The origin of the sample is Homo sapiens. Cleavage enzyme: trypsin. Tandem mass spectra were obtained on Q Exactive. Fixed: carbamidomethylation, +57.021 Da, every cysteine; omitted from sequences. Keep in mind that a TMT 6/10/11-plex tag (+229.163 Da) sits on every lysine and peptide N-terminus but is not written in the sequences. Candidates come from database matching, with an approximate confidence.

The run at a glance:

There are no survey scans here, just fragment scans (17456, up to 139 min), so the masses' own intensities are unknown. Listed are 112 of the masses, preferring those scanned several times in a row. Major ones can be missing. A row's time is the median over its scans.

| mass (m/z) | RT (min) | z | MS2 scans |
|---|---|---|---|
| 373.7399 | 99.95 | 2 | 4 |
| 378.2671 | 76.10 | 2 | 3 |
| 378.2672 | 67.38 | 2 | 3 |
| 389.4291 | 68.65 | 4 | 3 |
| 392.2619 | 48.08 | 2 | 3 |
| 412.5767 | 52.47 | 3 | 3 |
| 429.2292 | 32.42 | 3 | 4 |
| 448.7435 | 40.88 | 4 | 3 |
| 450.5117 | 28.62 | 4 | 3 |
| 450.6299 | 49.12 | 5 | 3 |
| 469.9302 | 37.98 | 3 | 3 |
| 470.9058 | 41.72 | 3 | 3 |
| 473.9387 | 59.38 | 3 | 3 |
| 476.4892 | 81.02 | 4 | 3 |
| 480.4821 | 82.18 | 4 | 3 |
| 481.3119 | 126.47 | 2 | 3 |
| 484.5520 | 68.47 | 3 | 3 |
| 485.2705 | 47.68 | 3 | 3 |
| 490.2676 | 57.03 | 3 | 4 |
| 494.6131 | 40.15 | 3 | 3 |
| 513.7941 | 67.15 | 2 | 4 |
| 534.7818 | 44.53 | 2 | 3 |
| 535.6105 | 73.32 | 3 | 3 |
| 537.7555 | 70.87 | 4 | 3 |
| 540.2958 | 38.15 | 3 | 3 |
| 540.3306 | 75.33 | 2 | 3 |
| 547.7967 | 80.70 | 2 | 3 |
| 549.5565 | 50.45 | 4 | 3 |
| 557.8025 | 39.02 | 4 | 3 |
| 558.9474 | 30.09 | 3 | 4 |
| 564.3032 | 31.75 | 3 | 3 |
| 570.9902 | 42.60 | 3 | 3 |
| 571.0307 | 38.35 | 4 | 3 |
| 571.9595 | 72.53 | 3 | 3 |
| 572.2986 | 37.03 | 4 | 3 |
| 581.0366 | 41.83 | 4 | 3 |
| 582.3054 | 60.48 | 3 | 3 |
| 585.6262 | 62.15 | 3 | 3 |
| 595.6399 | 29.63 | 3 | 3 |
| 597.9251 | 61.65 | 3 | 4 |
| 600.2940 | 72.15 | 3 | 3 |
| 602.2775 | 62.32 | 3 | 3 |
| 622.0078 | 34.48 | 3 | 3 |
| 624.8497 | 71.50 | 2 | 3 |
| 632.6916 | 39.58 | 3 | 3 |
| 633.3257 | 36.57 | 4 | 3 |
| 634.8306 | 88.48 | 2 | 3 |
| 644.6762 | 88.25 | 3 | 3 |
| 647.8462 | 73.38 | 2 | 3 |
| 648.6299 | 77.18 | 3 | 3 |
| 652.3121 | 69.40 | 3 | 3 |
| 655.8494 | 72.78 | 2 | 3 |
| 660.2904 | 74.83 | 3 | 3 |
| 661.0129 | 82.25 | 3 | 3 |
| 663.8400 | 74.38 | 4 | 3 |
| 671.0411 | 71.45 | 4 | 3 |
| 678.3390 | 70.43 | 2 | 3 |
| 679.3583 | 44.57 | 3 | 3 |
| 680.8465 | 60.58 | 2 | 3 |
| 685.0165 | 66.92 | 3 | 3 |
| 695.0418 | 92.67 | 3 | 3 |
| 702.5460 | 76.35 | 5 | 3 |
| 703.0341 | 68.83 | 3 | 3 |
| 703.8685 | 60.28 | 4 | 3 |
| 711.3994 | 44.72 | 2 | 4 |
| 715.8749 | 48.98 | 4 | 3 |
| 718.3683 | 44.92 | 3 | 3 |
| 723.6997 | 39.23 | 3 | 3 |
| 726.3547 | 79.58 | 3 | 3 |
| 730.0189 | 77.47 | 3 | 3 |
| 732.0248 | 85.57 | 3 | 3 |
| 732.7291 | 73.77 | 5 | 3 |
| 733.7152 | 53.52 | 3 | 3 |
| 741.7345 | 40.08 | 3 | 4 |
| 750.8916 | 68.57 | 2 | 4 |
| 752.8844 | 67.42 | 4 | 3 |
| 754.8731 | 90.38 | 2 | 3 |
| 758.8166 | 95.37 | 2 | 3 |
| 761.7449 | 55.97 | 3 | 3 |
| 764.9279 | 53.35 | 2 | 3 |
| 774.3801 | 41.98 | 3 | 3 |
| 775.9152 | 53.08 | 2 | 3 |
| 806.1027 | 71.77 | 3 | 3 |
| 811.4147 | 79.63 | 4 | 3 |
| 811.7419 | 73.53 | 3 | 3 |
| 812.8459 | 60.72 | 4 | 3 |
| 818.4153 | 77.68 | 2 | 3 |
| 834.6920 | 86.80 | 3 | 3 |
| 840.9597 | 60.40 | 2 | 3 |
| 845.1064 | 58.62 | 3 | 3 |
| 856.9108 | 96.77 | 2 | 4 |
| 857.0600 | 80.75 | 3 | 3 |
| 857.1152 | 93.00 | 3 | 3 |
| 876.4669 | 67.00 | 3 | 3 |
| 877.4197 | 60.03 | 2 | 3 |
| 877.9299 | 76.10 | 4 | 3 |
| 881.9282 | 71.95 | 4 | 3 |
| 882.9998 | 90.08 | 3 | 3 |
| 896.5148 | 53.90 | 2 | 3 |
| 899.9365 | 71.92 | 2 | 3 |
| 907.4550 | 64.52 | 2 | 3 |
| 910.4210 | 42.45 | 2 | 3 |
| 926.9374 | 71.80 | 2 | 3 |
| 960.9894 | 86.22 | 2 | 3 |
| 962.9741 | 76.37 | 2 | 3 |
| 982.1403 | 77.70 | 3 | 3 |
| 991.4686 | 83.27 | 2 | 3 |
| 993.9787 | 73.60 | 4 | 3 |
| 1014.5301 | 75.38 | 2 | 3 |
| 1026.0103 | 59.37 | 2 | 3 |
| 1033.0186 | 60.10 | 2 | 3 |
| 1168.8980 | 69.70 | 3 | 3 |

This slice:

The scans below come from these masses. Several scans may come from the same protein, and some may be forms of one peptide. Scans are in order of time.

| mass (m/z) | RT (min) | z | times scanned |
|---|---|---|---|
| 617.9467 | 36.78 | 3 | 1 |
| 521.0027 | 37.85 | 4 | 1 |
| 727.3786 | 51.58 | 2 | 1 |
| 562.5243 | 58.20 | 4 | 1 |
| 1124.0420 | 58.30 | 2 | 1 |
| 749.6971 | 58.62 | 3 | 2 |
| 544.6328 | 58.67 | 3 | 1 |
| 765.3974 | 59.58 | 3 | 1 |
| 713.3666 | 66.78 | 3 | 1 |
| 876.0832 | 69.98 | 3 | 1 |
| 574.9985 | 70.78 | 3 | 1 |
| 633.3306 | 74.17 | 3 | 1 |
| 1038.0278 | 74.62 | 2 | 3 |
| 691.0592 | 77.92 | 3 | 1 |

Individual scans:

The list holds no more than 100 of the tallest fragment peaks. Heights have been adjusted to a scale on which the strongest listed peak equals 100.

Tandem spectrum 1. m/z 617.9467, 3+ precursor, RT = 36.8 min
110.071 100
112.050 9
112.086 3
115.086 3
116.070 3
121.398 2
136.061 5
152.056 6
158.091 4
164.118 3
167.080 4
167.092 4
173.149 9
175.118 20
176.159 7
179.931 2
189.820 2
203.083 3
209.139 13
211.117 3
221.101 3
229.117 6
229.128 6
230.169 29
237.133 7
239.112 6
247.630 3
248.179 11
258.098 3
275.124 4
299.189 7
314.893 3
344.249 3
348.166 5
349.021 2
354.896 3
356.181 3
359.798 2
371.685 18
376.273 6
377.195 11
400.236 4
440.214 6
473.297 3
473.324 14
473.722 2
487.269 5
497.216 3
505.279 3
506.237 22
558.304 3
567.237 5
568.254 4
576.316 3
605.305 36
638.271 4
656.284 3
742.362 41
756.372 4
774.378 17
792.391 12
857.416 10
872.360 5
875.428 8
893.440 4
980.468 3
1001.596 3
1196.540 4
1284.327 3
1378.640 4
Call: S(ph)TSATDTHHVEMAR, 0.85 or ST(ph)SATDTHHVEMAR, 0.10
Protein: Branched-chain alpha-ketoacid dehydrogenase kinase (BCKDK, O14874)
Fragment ions, assuming the first:
m/z 110.07: immonium H
m/z 112.09: immonium R-NH3
m/z 158.09: y1-NH3+
m/z 175.12: y1+
m/z 203.08: int MA
m/z 209.14: int HV-CO
m/z 211.12: int TH-CO
m/z 221.10: int TH-H2O
m/z 229.12: int VE
m/z 229.13: y2-NH3+
m/z 230.17: tag ion
m/z 237.13: int HV
m/z 239.11: int TH
m/z 275.12: int HH
m/z 371.69: y6++
m/z 377.20: y3+
m/z 400.24: b2-H3PO4+
m/z 440.21: y7++
m/z 487.27: b3-H3PO4+
m/z 497.22: int HVEM
m/z 506.24: y4+
m/z 558.30: b4-H3PO4+
m/z 567.24: b3-H2O+
m/z 605.31: y5+
m/z 638.27: b4-H2O+
m/z 656.28: b4+
m/z 742.36: y6+
m/z 774.38: b6-H3PO4+
m/z 872.36: b6+
m/z 875.43: b7-H3PO4+
m/z 980.47: y8+
m/z 1196.54: y10+

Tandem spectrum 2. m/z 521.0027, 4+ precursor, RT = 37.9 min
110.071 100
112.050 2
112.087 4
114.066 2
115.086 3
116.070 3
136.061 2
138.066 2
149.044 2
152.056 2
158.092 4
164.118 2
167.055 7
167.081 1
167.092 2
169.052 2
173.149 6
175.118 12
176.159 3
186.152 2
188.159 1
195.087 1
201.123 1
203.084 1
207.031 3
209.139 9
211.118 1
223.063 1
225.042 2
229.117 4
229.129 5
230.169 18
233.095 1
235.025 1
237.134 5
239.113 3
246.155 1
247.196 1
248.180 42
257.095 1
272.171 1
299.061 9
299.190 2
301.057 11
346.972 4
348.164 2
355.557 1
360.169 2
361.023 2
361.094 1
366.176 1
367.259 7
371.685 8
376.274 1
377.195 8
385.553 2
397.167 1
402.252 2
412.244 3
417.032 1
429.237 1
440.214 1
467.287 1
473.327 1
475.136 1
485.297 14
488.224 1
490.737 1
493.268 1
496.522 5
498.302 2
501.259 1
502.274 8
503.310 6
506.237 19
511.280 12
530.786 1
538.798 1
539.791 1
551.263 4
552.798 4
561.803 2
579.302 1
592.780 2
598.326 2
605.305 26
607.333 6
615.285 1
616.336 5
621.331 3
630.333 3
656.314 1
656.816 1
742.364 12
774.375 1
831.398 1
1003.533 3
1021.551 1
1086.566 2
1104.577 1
Call: ARSTS(ph)ATDTHHVEMAR with an M+2 precursor, 0.30 or ARSTSAT(ph)DTHHVEMAR with an M+2 precursor, 0.25 or ARS(ph)TSATDTHHVEMAR with an M+2 precursor, 0.20 or ARST(ph)SATDTHHVEMAR with an M+2 precursor, 0.15
Protein: Branched-chain alpha-ketoacid dehydrogenase kinase (BCKDK, O14874)
Fragment ions, assuming the first:
m/z 110.07: immonium H
m/z 112.09: immonium R-NH3
m/z 158.09: y1-NH3+
m/z 175.12: y1+
m/z 201.12: int VE-CO
m/z 203.08: int MA
m/z 209.14: int HV-CO
m/z 211.12: int TH-CO
m/z 229.12: int VE
m/z 229.13: y2-NH3+
m/z 230.17: tag ion
m/z 237.13: int HV
m/z 239.11: int TH
m/z 246.16: y2+
m/z 348.16: int HVE-H2O
m/z 360.17: y3-NH3+
m/z 366.18: int HVE
m/z 371.69: y6++
m/z 377.20: y3+
m/z 440.21: y7++
m/z 488.22: y4-H2O+
m/z 490.74: y8++
m/z 501.26: b8-H3PO4++
m/z 506.24: y4+
m/z 605.31: y5+
m/z 742.36: y6+

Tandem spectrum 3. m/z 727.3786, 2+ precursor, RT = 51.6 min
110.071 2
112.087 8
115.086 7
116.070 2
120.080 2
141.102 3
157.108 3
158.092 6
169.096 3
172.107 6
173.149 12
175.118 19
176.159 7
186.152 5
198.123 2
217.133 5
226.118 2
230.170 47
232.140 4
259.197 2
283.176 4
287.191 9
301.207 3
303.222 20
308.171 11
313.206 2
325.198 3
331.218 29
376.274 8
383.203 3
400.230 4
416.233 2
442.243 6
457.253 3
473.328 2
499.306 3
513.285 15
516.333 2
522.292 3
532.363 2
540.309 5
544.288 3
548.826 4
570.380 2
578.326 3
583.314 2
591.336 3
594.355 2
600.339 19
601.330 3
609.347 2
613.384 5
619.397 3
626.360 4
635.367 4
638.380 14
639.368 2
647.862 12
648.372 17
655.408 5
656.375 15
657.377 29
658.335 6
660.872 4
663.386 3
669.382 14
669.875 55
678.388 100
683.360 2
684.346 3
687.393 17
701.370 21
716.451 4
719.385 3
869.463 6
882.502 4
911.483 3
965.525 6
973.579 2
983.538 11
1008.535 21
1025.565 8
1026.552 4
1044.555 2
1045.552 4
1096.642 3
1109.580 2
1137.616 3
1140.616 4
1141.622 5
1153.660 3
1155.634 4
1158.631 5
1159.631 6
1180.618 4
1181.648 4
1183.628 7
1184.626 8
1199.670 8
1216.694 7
Call: TPARPFGS(ph)VGR, 0.99
Protein: Centrosomal protein of 170 kDa protein B (CEP170B, Q9Y4F5)
Fragment ions:
m/z 112.09: immonium R-NH3
m/z 120.08: immonium F
m/z 157.11: y1-H2O+
m/z 158.09: y1-NH3+
m/z 175.12: y1+
m/z 230.17: tag ion
m/z 232.14: y2+
m/z 303.22: a1+
m/z 325.20: int PAR
m/z 331.22: b1+
m/z 400.23: y4-H3PO4+
m/z 457.25: y5-H3PO4+
m/z 499.31: b3+
m/z 513.29: b8-H3PO4++
m/z 591.34: b10-H3PO4++
m/z 638.38: b4-NH3+
m/z 655.41: b4+
m/z 678.39: precursor-H3PO4++
m/z 701.37: y7-H3PO4+
m/z 882.50: b6-NH3+
m/z 1025.57: b8-H3PO4+

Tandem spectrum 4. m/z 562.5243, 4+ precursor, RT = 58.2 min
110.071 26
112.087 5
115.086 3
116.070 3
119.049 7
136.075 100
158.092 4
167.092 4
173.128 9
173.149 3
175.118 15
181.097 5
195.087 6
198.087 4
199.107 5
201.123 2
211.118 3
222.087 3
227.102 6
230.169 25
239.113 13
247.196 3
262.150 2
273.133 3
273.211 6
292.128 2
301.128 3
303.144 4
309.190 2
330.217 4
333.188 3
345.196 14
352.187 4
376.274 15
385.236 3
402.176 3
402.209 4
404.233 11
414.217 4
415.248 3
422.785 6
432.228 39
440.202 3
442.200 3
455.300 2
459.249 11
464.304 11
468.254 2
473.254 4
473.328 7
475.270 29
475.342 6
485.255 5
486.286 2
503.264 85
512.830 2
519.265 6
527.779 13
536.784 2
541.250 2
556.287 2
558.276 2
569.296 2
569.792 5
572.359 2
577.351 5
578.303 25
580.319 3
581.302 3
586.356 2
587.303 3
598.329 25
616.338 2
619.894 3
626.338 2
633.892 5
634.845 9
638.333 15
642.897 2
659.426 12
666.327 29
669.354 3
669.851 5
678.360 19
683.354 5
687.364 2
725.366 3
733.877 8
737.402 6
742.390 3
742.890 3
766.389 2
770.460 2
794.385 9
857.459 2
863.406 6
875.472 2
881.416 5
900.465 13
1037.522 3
Call: DSAYQSITHYRPVS(ph)ASR, 0.95
Protein: Emerin (EMD, P50402)
Fragment ions:
m/z 110.07: immonium H
m/z 112.09: immonium R-NH3
m/z 136.08: immonium Y
m/z 158.09: y1-NH3+
m/z 173.13: int SI-CO
m/z 175.12: y1+
m/z 201.12: int SI
m/z 211.12: int TH-CO
m/z 230.17: tag ion
m/z 239.11: int TH
m/z 262.15: y2+
m/z 273.13: int HY-CO
m/z 292.13: int YQ
m/z 301.13: int HY
m/z 333.19: y3+
m/z 345.20: b1+
m/z 402.18: int THY
m/z 402.21: y4-H3PO4+
m/z 404.23: a2+
m/z 414.22: b2-H2O+
m/z 432.23: b2+
m/z 459.25: y8-H3PO4++
m/z 475.27: a3+
m/z 485.26: b3-H2O+
m/z 503.26: b3+
m/z 527.78: y9-H3PO4++
m/z 558.28: int THYR
m/z 578.30: y10-H3PO4++
m/z 598.33: y6-H3PO4+
m/z 634.85: y11-H3PO4++
m/z 638.33: a4+
m/z 666.33: b4+
m/z 678.36: y12-H3PO4++
m/z 742.39: y13-H3PO4++
m/z 742.89: y13-H3PO4++ M+1
m/z 766.39: a5+
m/z 794.39: b5+
m/z 863.41: b6-H2O+
m/z 881.42: b6+

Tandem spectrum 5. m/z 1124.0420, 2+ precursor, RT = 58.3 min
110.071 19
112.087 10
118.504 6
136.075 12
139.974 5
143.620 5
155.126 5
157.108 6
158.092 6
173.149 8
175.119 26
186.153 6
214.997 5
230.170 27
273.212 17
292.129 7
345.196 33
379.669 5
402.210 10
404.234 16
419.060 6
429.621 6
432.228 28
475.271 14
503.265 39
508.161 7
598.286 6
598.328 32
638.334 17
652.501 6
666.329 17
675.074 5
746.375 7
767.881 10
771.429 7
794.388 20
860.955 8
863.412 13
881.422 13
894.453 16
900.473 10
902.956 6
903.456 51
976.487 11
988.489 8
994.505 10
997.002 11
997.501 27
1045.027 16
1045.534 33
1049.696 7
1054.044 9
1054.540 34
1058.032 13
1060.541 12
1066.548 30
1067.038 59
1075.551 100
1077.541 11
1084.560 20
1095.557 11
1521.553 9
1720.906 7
The same neutral mass as scan 4, at another charge and at about the same time. The peaks in common include scan 4's b1+, b2+, b3+, b4+, b5+, b6+ and y1+.
Call: DSAYQSITHYRPVS(ph)ASR, 0.75 or DSAYQSITHYRPVSAS(ph)R, 0.25
Protein: Emerin (EMD, P50402)
Fragment ions, assuming the first:
m/z 110.07: immonium H
m/z 112.09: immonium R-NH3
m/z 136.08: immonium Y
m/z 157.11: y1-H2O+
m/z 158.09: y1-NH3+
m/z 175.12: y1+
m/z 230.17: tag ion
m/z 345.20: b1+
m/z 402.21: y4-H3PO4+
m/z 404.23: a2+
m/z 432.23: b2+
m/z 475.27: a3+
m/z 503.27: b3+
m/z 598.33: y6-H3PO4+
m/z 638.33: a4+
m/z 666.33: b4+
m/z 767.88: b11-NH3++
m/z 794.39: b5+
m/z 863.41: b6-H2O+
m/z 881.42: b6+
m/z 902.96: y16-H3PO4++
m/z 976.49: b7-H2O+
m/z 994.51: b7+
m/z 1077.54: b8-H2O+
m/z 1095.56: b8+

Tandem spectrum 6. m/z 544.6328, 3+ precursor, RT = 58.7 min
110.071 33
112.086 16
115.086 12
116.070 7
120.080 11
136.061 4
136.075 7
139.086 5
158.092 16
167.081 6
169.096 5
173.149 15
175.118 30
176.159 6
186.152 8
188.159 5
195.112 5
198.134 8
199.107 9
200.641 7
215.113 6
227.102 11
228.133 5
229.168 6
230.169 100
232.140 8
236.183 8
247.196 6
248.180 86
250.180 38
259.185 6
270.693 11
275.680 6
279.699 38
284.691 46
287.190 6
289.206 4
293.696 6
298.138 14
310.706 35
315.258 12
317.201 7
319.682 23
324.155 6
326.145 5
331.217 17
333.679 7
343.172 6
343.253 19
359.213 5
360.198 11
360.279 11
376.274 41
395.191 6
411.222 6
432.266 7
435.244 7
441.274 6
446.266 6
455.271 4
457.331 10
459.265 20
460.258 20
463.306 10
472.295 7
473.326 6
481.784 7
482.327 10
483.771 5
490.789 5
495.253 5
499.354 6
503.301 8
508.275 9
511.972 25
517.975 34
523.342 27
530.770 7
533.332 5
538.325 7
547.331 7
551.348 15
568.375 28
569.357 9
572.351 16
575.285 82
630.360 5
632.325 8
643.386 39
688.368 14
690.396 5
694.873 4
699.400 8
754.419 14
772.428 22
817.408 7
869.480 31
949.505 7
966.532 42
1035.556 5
Call: LRS(ph)PPEALVQGR, 0.99
Protein: LIM domain and actin-binding protein 1 (LIMA1, Q9UHB6)
Fragment ions:
m/z 112.09: immonium R-NH3
m/z 158.09: y1-NH3+
m/z 175.12: y1+
m/z 215.11: y2-NH3+
m/z 230.17: tag ion
m/z 232.14: y2+
m/z 250.18: b2++
m/z 284.69: b3-H3PO4++
m/z 298.14: int PEA
m/z 315.26: a1+
m/z 324.16: int PPE
m/z 333.68: b3++
m/z 343.17: y3-NH3+
m/z 343.25: b1+
m/z 360.20: y3+
m/z 395.19: int PPEA
m/z 411.22: int PEAL
m/z 435.24: y8++
m/z 446.27: b6-H3PO4++
m/z 459.27: y4+
m/z 481.78: b7-H3PO4++
m/z 482.33: b2-NH3+
m/z 483.77: y9++
m/z 495.25: b6++
m/z 499.35: b2+
m/z 508.28: int PPEAL
m/z 511.97: precursor-H3PO4+++
m/z 530.77: b7++
m/z 538.33: b8-H3PO4++
m/z 568.38: b3-H3PO4+
m/z 572.35: y5+
m/z 643.39: y6+
m/z 754.42: y7-H2O+
m/z 772.43: y7+
m/z 869.48: y8+
m/z 949.51: y9-NH3+
m/z 966.53: y9+
m/z 1035.56: y10-H3PO4+

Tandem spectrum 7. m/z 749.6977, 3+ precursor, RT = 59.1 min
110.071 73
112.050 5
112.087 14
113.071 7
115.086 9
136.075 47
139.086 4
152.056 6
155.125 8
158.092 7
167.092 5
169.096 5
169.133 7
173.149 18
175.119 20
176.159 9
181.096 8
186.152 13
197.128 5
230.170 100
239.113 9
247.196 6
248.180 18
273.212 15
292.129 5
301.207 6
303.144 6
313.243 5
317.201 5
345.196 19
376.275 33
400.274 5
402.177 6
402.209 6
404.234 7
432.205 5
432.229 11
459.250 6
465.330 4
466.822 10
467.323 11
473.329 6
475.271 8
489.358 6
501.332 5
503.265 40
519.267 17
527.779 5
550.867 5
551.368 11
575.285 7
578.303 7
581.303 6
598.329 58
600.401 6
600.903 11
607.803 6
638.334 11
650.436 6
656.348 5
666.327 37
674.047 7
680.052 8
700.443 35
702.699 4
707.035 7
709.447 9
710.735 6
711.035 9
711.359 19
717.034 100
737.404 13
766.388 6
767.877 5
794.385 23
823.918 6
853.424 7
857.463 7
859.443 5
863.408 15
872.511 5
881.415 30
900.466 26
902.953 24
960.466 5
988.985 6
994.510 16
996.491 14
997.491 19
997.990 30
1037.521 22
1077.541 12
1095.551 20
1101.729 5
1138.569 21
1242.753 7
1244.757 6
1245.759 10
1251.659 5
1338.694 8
Same neutral mass as scan 4, at another charge. Recurring here: scan 4's b1+, b2+, b3+, b4+, b5+, b6+ and y1+.
Call: DSAYQSITHYRPVS(ph)ASR, 0.85 or DSAYQSITHYRPVSAS(ph)R, 0.10
Protein: Emerin (EMD, P50402)
Fragment ions, assuming the first:
m/z 110.07: immonium H
m/z 112.09: immonium R-NH3
m/z 136.08: immonium Y
m/z 158.09: y1-NH3+
m/z 169.13: int PV-CO
m/z 175.12: y1+
m/z 197.13: int PV
m/z 230.17: tag ion
m/z 239.11: int TH
m/z 292.13: int YQ
m/z 317.20: a1+
m/z 345.20: b1+
m/z 402.18: int THY
m/z 402.21: y4-H3PO4+
m/z 404.23: a2+
m/z 432.23: b2+
m/z 459.25: y8-H3PO4++
m/z 475.27: a3+
m/z 503.27: b3+
m/z 527.78: y9-H3PO4++
m/z 578.30: y10-H3PO4++
m/z 598.33: y6-H3PO4+
m/z 607.80: b9-H2O++
m/z 638.33: a4+
m/z 666.33: b4+
m/z 717.03: precursor-H3PO4+++
m/z 766.39: a5+
m/z 767.88: b11-NH3++
m/z 794.39: b5+
m/z 823.92: y14-H3PO4++
m/z 853.42: a6+
m/z 859.44: y15-H3PO4++
m/z 863.41: b6-H2O+
m/z 881.42: b6+
m/z 902.95: y16-H3PO4++
m/z 994.51: b7+
m/z 1077.54: b8-H2O+
m/z 1095.55: b8+

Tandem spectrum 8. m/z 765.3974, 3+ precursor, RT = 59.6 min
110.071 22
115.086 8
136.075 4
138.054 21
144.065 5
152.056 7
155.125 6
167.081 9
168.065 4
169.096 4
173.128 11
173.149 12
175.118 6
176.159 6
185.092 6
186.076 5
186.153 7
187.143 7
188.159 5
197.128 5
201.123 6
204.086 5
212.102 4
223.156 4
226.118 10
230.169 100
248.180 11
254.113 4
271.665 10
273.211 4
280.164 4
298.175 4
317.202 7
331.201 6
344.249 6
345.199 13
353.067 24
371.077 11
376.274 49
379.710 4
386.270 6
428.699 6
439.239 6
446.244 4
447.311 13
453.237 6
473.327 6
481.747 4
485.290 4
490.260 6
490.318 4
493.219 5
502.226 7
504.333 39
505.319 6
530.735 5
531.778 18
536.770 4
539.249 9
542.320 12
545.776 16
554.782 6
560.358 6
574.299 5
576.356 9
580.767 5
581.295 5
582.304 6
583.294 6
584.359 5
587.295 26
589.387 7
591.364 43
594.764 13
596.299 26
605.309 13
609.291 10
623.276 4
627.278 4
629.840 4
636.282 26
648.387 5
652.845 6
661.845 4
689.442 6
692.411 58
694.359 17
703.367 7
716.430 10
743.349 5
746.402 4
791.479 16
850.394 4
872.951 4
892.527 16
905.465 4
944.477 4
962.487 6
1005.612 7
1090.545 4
Call: RSS(ph)FSEGQTLTVTSGAK, 0.70 or RS(ph)SFSEGQTLTVTSGAK, 0.30
Protein: Run domain Beclin-1-interacting and cysteine-rich domain-containing protein (RUBCN, Q92622)
Fragment ions, assuming the first:
m/z 173.13: int TV-CO
m/z 201.12: int TV
m/z 230.17: tag ion
m/z 271.67: b3-H3PO4++
m/z 345.20: b4-H3PO4++
m/z 376.27: y1+
m/z 386.27: b1+
m/z 428.70: b5-H2O++
m/z 447.31: y2+
m/z 453.24: b6-H3PO4++
m/z 481.75: b7-H3PO4++
m/z 493.22: b6-H2O++
m/z 502.23: b6++
m/z 504.33: y3+
m/z 530.74: b7++
m/z 542.32: b3-H3PO4+
m/z 545.78: b8-H3PO4++
m/z 591.36: y4+
m/z 594.76: b8++
m/z 596.30: b9-H3PO4++
m/z 623.28: b3-NH3+
m/z 636.28: b9-H2O++
m/z 652.85: b10-H3PO4++
m/z 692.41: y5+
m/z 703.37: b11-H3PO4++
m/z 743.35: b11-H2O++
m/z 791.48: y6+
m/z 892.53: y7+
m/z 905.47: b6-H3PO4+
m/z 962.49: b7-H3PO4+
m/z 1005.61: y8+
m/z 1090.55: b8-H3PO4+

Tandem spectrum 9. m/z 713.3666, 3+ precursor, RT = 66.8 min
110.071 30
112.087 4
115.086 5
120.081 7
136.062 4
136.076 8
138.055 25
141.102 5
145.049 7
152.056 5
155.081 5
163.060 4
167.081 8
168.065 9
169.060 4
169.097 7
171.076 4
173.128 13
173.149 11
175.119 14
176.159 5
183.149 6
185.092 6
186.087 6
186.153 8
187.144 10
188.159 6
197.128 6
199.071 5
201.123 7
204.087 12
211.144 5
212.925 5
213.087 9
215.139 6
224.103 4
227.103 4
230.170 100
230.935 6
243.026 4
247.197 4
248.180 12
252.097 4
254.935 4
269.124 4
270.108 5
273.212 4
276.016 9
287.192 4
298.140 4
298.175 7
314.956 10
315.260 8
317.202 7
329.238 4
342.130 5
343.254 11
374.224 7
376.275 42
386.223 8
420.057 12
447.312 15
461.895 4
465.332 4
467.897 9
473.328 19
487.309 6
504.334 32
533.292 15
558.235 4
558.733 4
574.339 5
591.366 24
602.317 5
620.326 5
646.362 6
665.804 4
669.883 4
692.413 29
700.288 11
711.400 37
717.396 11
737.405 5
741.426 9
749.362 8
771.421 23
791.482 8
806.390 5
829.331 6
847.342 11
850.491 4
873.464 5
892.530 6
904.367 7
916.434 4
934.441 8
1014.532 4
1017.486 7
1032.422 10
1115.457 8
Call: SS(ph)FSEGQTLTVTSGAK, 0.95
Protein: Run domain Beclin-1-interacting and cysteine-rich domain-containing protein (RUBCN, Q92622)
Fragment ions:
m/z 120.08: immonium F
m/z 230.17: tag ion
m/z 317.20: b1+
m/z 376.28: y1+
m/z 386.22: b2-H3PO4+
m/z 447.31: y2+
m/z 487.31: y3-NH3+
m/z 504.33: y3+
m/z 533.29: b3-H3PO4+
m/z 574.34: y4-NH3+
m/z 591.37: y4+
m/z 620.33: b4-H3PO4+
m/z 692.41: y5+
m/z 700.29: b4-H2O+
m/z 749.36: b5-H3PO4+
m/z 791.48: y6+
m/z 806.39: b6-H3PO4+
m/z 829.33: b5-H2O+
m/z 847.34: b5+
m/z 892.53: y7+
m/z 904.37: b6+
m/z 934.44: b7-H3PO4+
m/z 1032.42: b7+
m/z 1115.46: b8-H2O+

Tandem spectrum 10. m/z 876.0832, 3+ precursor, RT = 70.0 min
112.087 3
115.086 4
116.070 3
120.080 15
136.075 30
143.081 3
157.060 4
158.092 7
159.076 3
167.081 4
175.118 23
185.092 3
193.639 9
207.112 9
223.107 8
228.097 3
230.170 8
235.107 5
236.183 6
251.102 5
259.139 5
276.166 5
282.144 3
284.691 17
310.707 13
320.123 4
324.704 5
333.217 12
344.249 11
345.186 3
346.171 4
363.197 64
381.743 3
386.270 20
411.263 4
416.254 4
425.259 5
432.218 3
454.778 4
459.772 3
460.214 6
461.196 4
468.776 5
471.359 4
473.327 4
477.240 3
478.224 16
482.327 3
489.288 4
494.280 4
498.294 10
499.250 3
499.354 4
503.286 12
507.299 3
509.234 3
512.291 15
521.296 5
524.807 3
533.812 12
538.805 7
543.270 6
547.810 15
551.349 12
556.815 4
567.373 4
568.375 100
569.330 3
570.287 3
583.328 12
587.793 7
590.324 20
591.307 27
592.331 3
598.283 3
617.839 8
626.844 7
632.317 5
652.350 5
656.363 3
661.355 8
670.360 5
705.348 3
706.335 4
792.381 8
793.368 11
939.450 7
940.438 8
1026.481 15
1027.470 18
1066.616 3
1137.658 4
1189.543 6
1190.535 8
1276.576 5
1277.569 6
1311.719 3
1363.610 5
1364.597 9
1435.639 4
Call: RLS(ph)PPSSSAASSYSFSDLNSTR, 0.99
Protein: Emerin (EMD, P50402)
Fragment ions:
m/z 112.09: immonium R-NH3
m/z 115.09: int AA-CO
m/z 120.08: immonium F
m/z 136.08: immonium Y
m/z 143.08: int AA
m/z 158.09: y1-NH3+
m/z 159.08: int SA
m/z 167.08: int PS-H2O
m/z 175.12: y1+
m/z 185.09: int PS
m/z 193.64: b1++
m/z 207.11: int SF-CO
m/z 223.11: int SY-CO
m/z 230.17: tag ion
m/z 235.11: int SF
m/z 251.10: int SY
m/z 259.14: y2-NH3+
m/z 276.17: y2+
m/z 282.14: int PPS
m/z 284.69: b3-H3PO4++
m/z 333.22: b4-H3PO4++
m/z 345.19: y3-H2O+
m/z 346.17: y3-NH3+
m/z 363.20: y3+
m/z 381.74: b5-H3PO4++
m/z 386.27: b1+
m/z 425.26: b6-H3PO4++
m/z 460.21: y4-NH3+
m/z 468.78: b7-H3PO4++
m/z 471.36: a2+
m/z 477.24: y4+
m/z 482.33: b2-NH3+
m/z 499.35: b2+
m/z 512.29: b8-H3PO4++
m/z 547.81: b9-H3PO4++
m/z 568.38: b3-H3PO4+
m/z 583.33: b10-H3PO4++
m/z 587.79: b9-H2O++
m/z 590.32: y5+
m/z 626.84: b11-H3PO4++
m/z 632.32: b10++
m/z 670.36: b12-H3PO4++
m/z 705.35: y6+
m/z 792.38: y7+
m/z 939.45: y8+
m/z 1026.48: y9+
m/z 1189.54: y10+
m/z 1276.58: y11+
m/z 1277.57: y11+ M+1
m/z 1363.61: y12+

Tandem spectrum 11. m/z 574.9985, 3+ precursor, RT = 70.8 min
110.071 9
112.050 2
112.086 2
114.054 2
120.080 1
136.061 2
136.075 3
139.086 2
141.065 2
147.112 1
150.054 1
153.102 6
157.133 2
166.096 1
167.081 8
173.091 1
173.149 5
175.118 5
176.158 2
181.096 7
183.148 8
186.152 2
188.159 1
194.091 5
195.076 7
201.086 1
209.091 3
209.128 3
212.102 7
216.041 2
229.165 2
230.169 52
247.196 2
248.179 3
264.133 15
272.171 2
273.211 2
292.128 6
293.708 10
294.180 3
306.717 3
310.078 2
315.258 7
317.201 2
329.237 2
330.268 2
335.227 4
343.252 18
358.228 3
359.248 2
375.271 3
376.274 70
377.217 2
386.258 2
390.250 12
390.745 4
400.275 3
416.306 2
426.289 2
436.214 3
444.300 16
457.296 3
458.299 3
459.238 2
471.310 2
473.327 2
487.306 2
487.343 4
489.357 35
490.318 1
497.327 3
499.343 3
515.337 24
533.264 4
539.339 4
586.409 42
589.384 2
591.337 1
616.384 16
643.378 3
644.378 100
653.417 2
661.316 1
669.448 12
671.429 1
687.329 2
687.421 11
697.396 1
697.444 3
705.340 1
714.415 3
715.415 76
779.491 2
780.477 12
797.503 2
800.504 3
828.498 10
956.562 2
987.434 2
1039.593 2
Call: LTAEAIQT(ph)PLK, 0.99
Protein: Borealin (CDCA8, Q53HL2)
Fragment ions:
m/z 173.09: int TA
m/z 201.09: int AE
m/z 230.17: tag ion
m/z 293.71: y3++
m/z 310.08: int QT(ph)
m/z 315.26: a1+
m/z 335.23: y4-H3PO4++
m/z 343.25: b1+
m/z 359.25: y1-NH3+
m/z 376.27: y1+
m/z 416.31: a2+
m/z 426.29: b2-H2O+
m/z 444.30: b2+
m/z 487.34: a3+
m/z 489.36: y2+
m/z 497.33: b3-H2O+
m/z 515.34: b3+
m/z 586.41: y3+
m/z 616.38: a4+
m/z 644.38: b4+
m/z 669.45: y4-H3PO4+
m/z 687.42: a5+
m/z 715.42: b5+
m/z 797.50: y5-H3PO4+
m/z 800.50: a6+
m/z 828.50: b6+
m/z 956.56: b7+
m/z 1039.59: b8-H3PO4+

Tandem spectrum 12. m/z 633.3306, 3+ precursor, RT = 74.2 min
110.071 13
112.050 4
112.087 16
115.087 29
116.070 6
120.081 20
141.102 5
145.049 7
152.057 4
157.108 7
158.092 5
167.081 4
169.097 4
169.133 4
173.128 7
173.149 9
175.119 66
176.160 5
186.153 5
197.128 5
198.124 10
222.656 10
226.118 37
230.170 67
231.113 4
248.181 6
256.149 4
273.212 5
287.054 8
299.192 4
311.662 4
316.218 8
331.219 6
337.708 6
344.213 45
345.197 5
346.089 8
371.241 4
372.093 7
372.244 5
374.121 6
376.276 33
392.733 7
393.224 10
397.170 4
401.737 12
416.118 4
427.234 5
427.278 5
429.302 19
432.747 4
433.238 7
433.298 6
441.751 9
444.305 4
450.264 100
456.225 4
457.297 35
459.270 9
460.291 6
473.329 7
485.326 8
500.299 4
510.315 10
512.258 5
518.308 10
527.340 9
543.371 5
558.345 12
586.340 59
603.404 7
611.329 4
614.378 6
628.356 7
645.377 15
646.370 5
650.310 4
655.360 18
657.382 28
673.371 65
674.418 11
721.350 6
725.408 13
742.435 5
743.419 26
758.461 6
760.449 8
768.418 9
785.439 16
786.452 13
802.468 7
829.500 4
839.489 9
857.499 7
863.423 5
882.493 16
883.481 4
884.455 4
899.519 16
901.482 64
Call: NLESIDPQFT(ph)IRR, 0.99
Protein: Leucine-rich repeat and calponin homology domain-containing protein 1 (LRCH1, Q9Y2L9)
Fragment ions:
m/z 112.09: immonium R-NH3
m/z 120.08: immonium F
m/z 157.11: y1-H2O+
m/z 158.09: y1-NH3+
m/z 175.12: y1+
m/z 198.12: int PQ-CO
m/z 222.66: y3++
m/z 226.12: int PQ
m/z 230.17: tag ion
m/z 316.22: a1+
m/z 331.22: y2+
m/z 337.71: y5-H3PO4++
m/z 344.21: b1+
m/z 401.74: y6-H3PO4++
m/z 427.28: y3-NH3+
m/z 429.30: a2+
m/z 444.31: y3+
m/z 450.26: y7-H3PO4++
m/z 457.30: b2+
m/z 527.34: y4-H3PO4+
m/z 558.35: a3+
m/z 586.34: b3+
m/z 645.38: a4+
m/z 655.36: b4-H2O+
m/z 673.37: b4+
m/z 721.35: y11++
m/z 758.46: a5+
m/z 786.45: b5+
m/z 802.47: y6-H3PO4+
m/z 884.46: b6-NH3+
m/z 899.52: y7-H3PO4+
m/z 901.48: b6+

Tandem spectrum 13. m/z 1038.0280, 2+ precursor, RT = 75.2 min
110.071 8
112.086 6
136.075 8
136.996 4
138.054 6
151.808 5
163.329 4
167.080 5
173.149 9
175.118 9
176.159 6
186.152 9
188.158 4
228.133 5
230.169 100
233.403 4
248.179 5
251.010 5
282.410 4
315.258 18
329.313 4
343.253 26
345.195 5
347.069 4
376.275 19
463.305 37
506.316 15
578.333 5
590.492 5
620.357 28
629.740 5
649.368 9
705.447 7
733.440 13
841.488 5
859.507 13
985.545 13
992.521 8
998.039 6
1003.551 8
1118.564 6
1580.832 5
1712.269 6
Call: IYNIS(ph)GN(deam)GSPLADSK, 0.75 or IYNISGNGS(ph)PLADSK with an M+1 precursor, 0.10 or none of these, 0.15
Protein: Borealin (CDCA8, Q53HL2)
Fragment ions, assuming the first:
m/z 136.08: immonium Y
m/z 228.13: int NI
m/z 230.17: tag ion
m/z 315.26: a1+
m/z 343.25: b1+
m/z 376.28: y1+
m/z 463.31: y2+
m/z 506.32: b2+
m/z 578.33: y3+
m/z 620.36: b3+
m/z 649.37: y4+
m/z 705.45: a4+
m/z 733.44: b4+
m/z 841.49: y6-H2O+
m/z 859.51: y6+
m/z 985.55: y8-H2O+
m/z 1003.55: y8+
m/z 1118.56: b9-H3PO4+

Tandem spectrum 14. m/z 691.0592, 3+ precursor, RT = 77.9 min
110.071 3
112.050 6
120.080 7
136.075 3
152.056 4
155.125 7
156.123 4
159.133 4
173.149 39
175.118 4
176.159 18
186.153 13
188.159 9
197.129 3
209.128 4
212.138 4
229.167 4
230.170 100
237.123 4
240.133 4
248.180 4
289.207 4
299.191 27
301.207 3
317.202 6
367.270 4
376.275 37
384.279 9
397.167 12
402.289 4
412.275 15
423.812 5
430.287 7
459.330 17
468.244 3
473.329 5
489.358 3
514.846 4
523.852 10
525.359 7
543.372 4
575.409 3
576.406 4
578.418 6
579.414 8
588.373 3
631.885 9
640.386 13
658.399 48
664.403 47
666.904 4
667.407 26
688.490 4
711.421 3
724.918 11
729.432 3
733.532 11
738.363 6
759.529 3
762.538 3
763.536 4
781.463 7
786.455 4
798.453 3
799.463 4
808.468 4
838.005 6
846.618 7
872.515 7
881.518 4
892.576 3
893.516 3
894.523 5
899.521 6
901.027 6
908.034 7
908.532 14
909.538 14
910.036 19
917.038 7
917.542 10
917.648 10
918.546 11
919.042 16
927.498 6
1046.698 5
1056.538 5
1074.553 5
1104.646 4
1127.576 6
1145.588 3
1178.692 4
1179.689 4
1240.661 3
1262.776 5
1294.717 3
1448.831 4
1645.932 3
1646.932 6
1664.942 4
Call: S(ph)LLDASEEAIKK, 0.99
Protein: Vinculin (VCL, P18206)
Fragment ions:
m/z 230.17: tag ion
m/z 367.27: y2++
m/z 376.28: y1+
m/z 397.17: b1+
m/z 412.28: b2-H3PO4+
m/z 423.81: y3++
m/z 459.33: y4++
m/z 514.85: y5-H2O++
m/z 523.85: y5++
m/z 525.36: b3-H3PO4+
m/z 588.37: y6++
m/z 631.89: y7++
m/z 640.39: b4-H3PO4+
m/z 658.40: precursor-H3PO4+++
m/z 667.41: y8++
m/z 711.42: b5-H3PO4+
m/z 724.92: y9++
m/z 733.53: y2+
m/z 738.36: b4+
m/z 781.46: y10++
m/z 798.45: b6-H3PO4+
m/z 799.46: b11-H3PO4++
m/z 838.01: y11++
m/z 846.62: y3+
m/z 917.65: y4+
m/z 927.50: b7-H3PO4+
m/z 1046.70: y5+
m/z 1056.54: b8-H3PO4+
m/z 1127.58: b9-H3PO4+
m/z 1240.66: b10-H3PO4+
m/z 1262.78: y7+
m/z 1448.83: y9+

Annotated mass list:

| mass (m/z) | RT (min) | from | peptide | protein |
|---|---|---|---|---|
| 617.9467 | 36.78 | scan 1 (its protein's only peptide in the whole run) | S(ph)TSATDTHHVEMAR (site uncertain) | BCKDK (rests on one peptide) |
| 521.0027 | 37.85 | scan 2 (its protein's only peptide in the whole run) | ARSTS(ph)ATDTHHVEMAR with an M+2 precursor (site uncertain) | BCKDK (rests on one peptide) |
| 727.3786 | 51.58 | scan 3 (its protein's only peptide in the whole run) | TPARPFGS(ph)VGR | CEP170B (rests on one peptide) |
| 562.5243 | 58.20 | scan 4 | DSAYQSITHYRPVS(ph)ASR | EMD |
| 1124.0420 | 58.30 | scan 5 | DSAYQSITHYRPVS(ph)ASR (site uncertain) | EMD |
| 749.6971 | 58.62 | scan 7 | DSAYQSITHYRPVS(ph)ASR (site uncertain) | EMD |
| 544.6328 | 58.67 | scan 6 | LRS(ph)PPEALVQGR | LIMA1 |
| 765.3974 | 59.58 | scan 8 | RSS(ph)FSEGQTLTVTSGAK (site uncertain) | RUBCN |
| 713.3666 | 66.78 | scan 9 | SS(ph)FSEGQTLTVTSGAK | RUBCN |
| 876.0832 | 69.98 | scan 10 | RLS(ph)PPSSSAASSYSFSDLNSTR | EMD |
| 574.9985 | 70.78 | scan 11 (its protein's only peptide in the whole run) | LTAEAIQT(ph)PLK | CDCA8 (rests on one peptide) |
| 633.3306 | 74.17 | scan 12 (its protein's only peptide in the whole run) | NLESIDPQFT(ph)IRR | LRCH1 (rests on one peptide) |
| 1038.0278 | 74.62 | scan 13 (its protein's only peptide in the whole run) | IYNIS(ph)GN(deam)GSPLADSK (modification uncertain) | CDCA8 (rests on one peptide) |
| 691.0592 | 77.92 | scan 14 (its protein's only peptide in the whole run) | S(ph)LLDASEEAIKK | VCL (rests on one peptide) |

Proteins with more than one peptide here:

- Scans 1 and 2: 2 peptides of Branched-chain alpha-ketoacid dehydrogenase kinase (BCKDK, O14874). These scans cover residues 29-44 of its 412 residues.
- Scans 4, 5, 7 and 10: 2 peptides of Emerin (EMD, P50402). These scans cover residues 47-68 and 158-174 of its 254 residues.
- Scans 8 and 9: 2 peptides of Run domain Beclin-1-interacting and cysteine-rich domain-containing protein (RUBCN, Q92622). These scans cover residues 386-402 of its 972 residues.
- Scans 11 and 13: 2 peptides of Borealin (CDCA8, Q53HL2). These scans cover residues 99-109 and 211-225 of its 280 residues.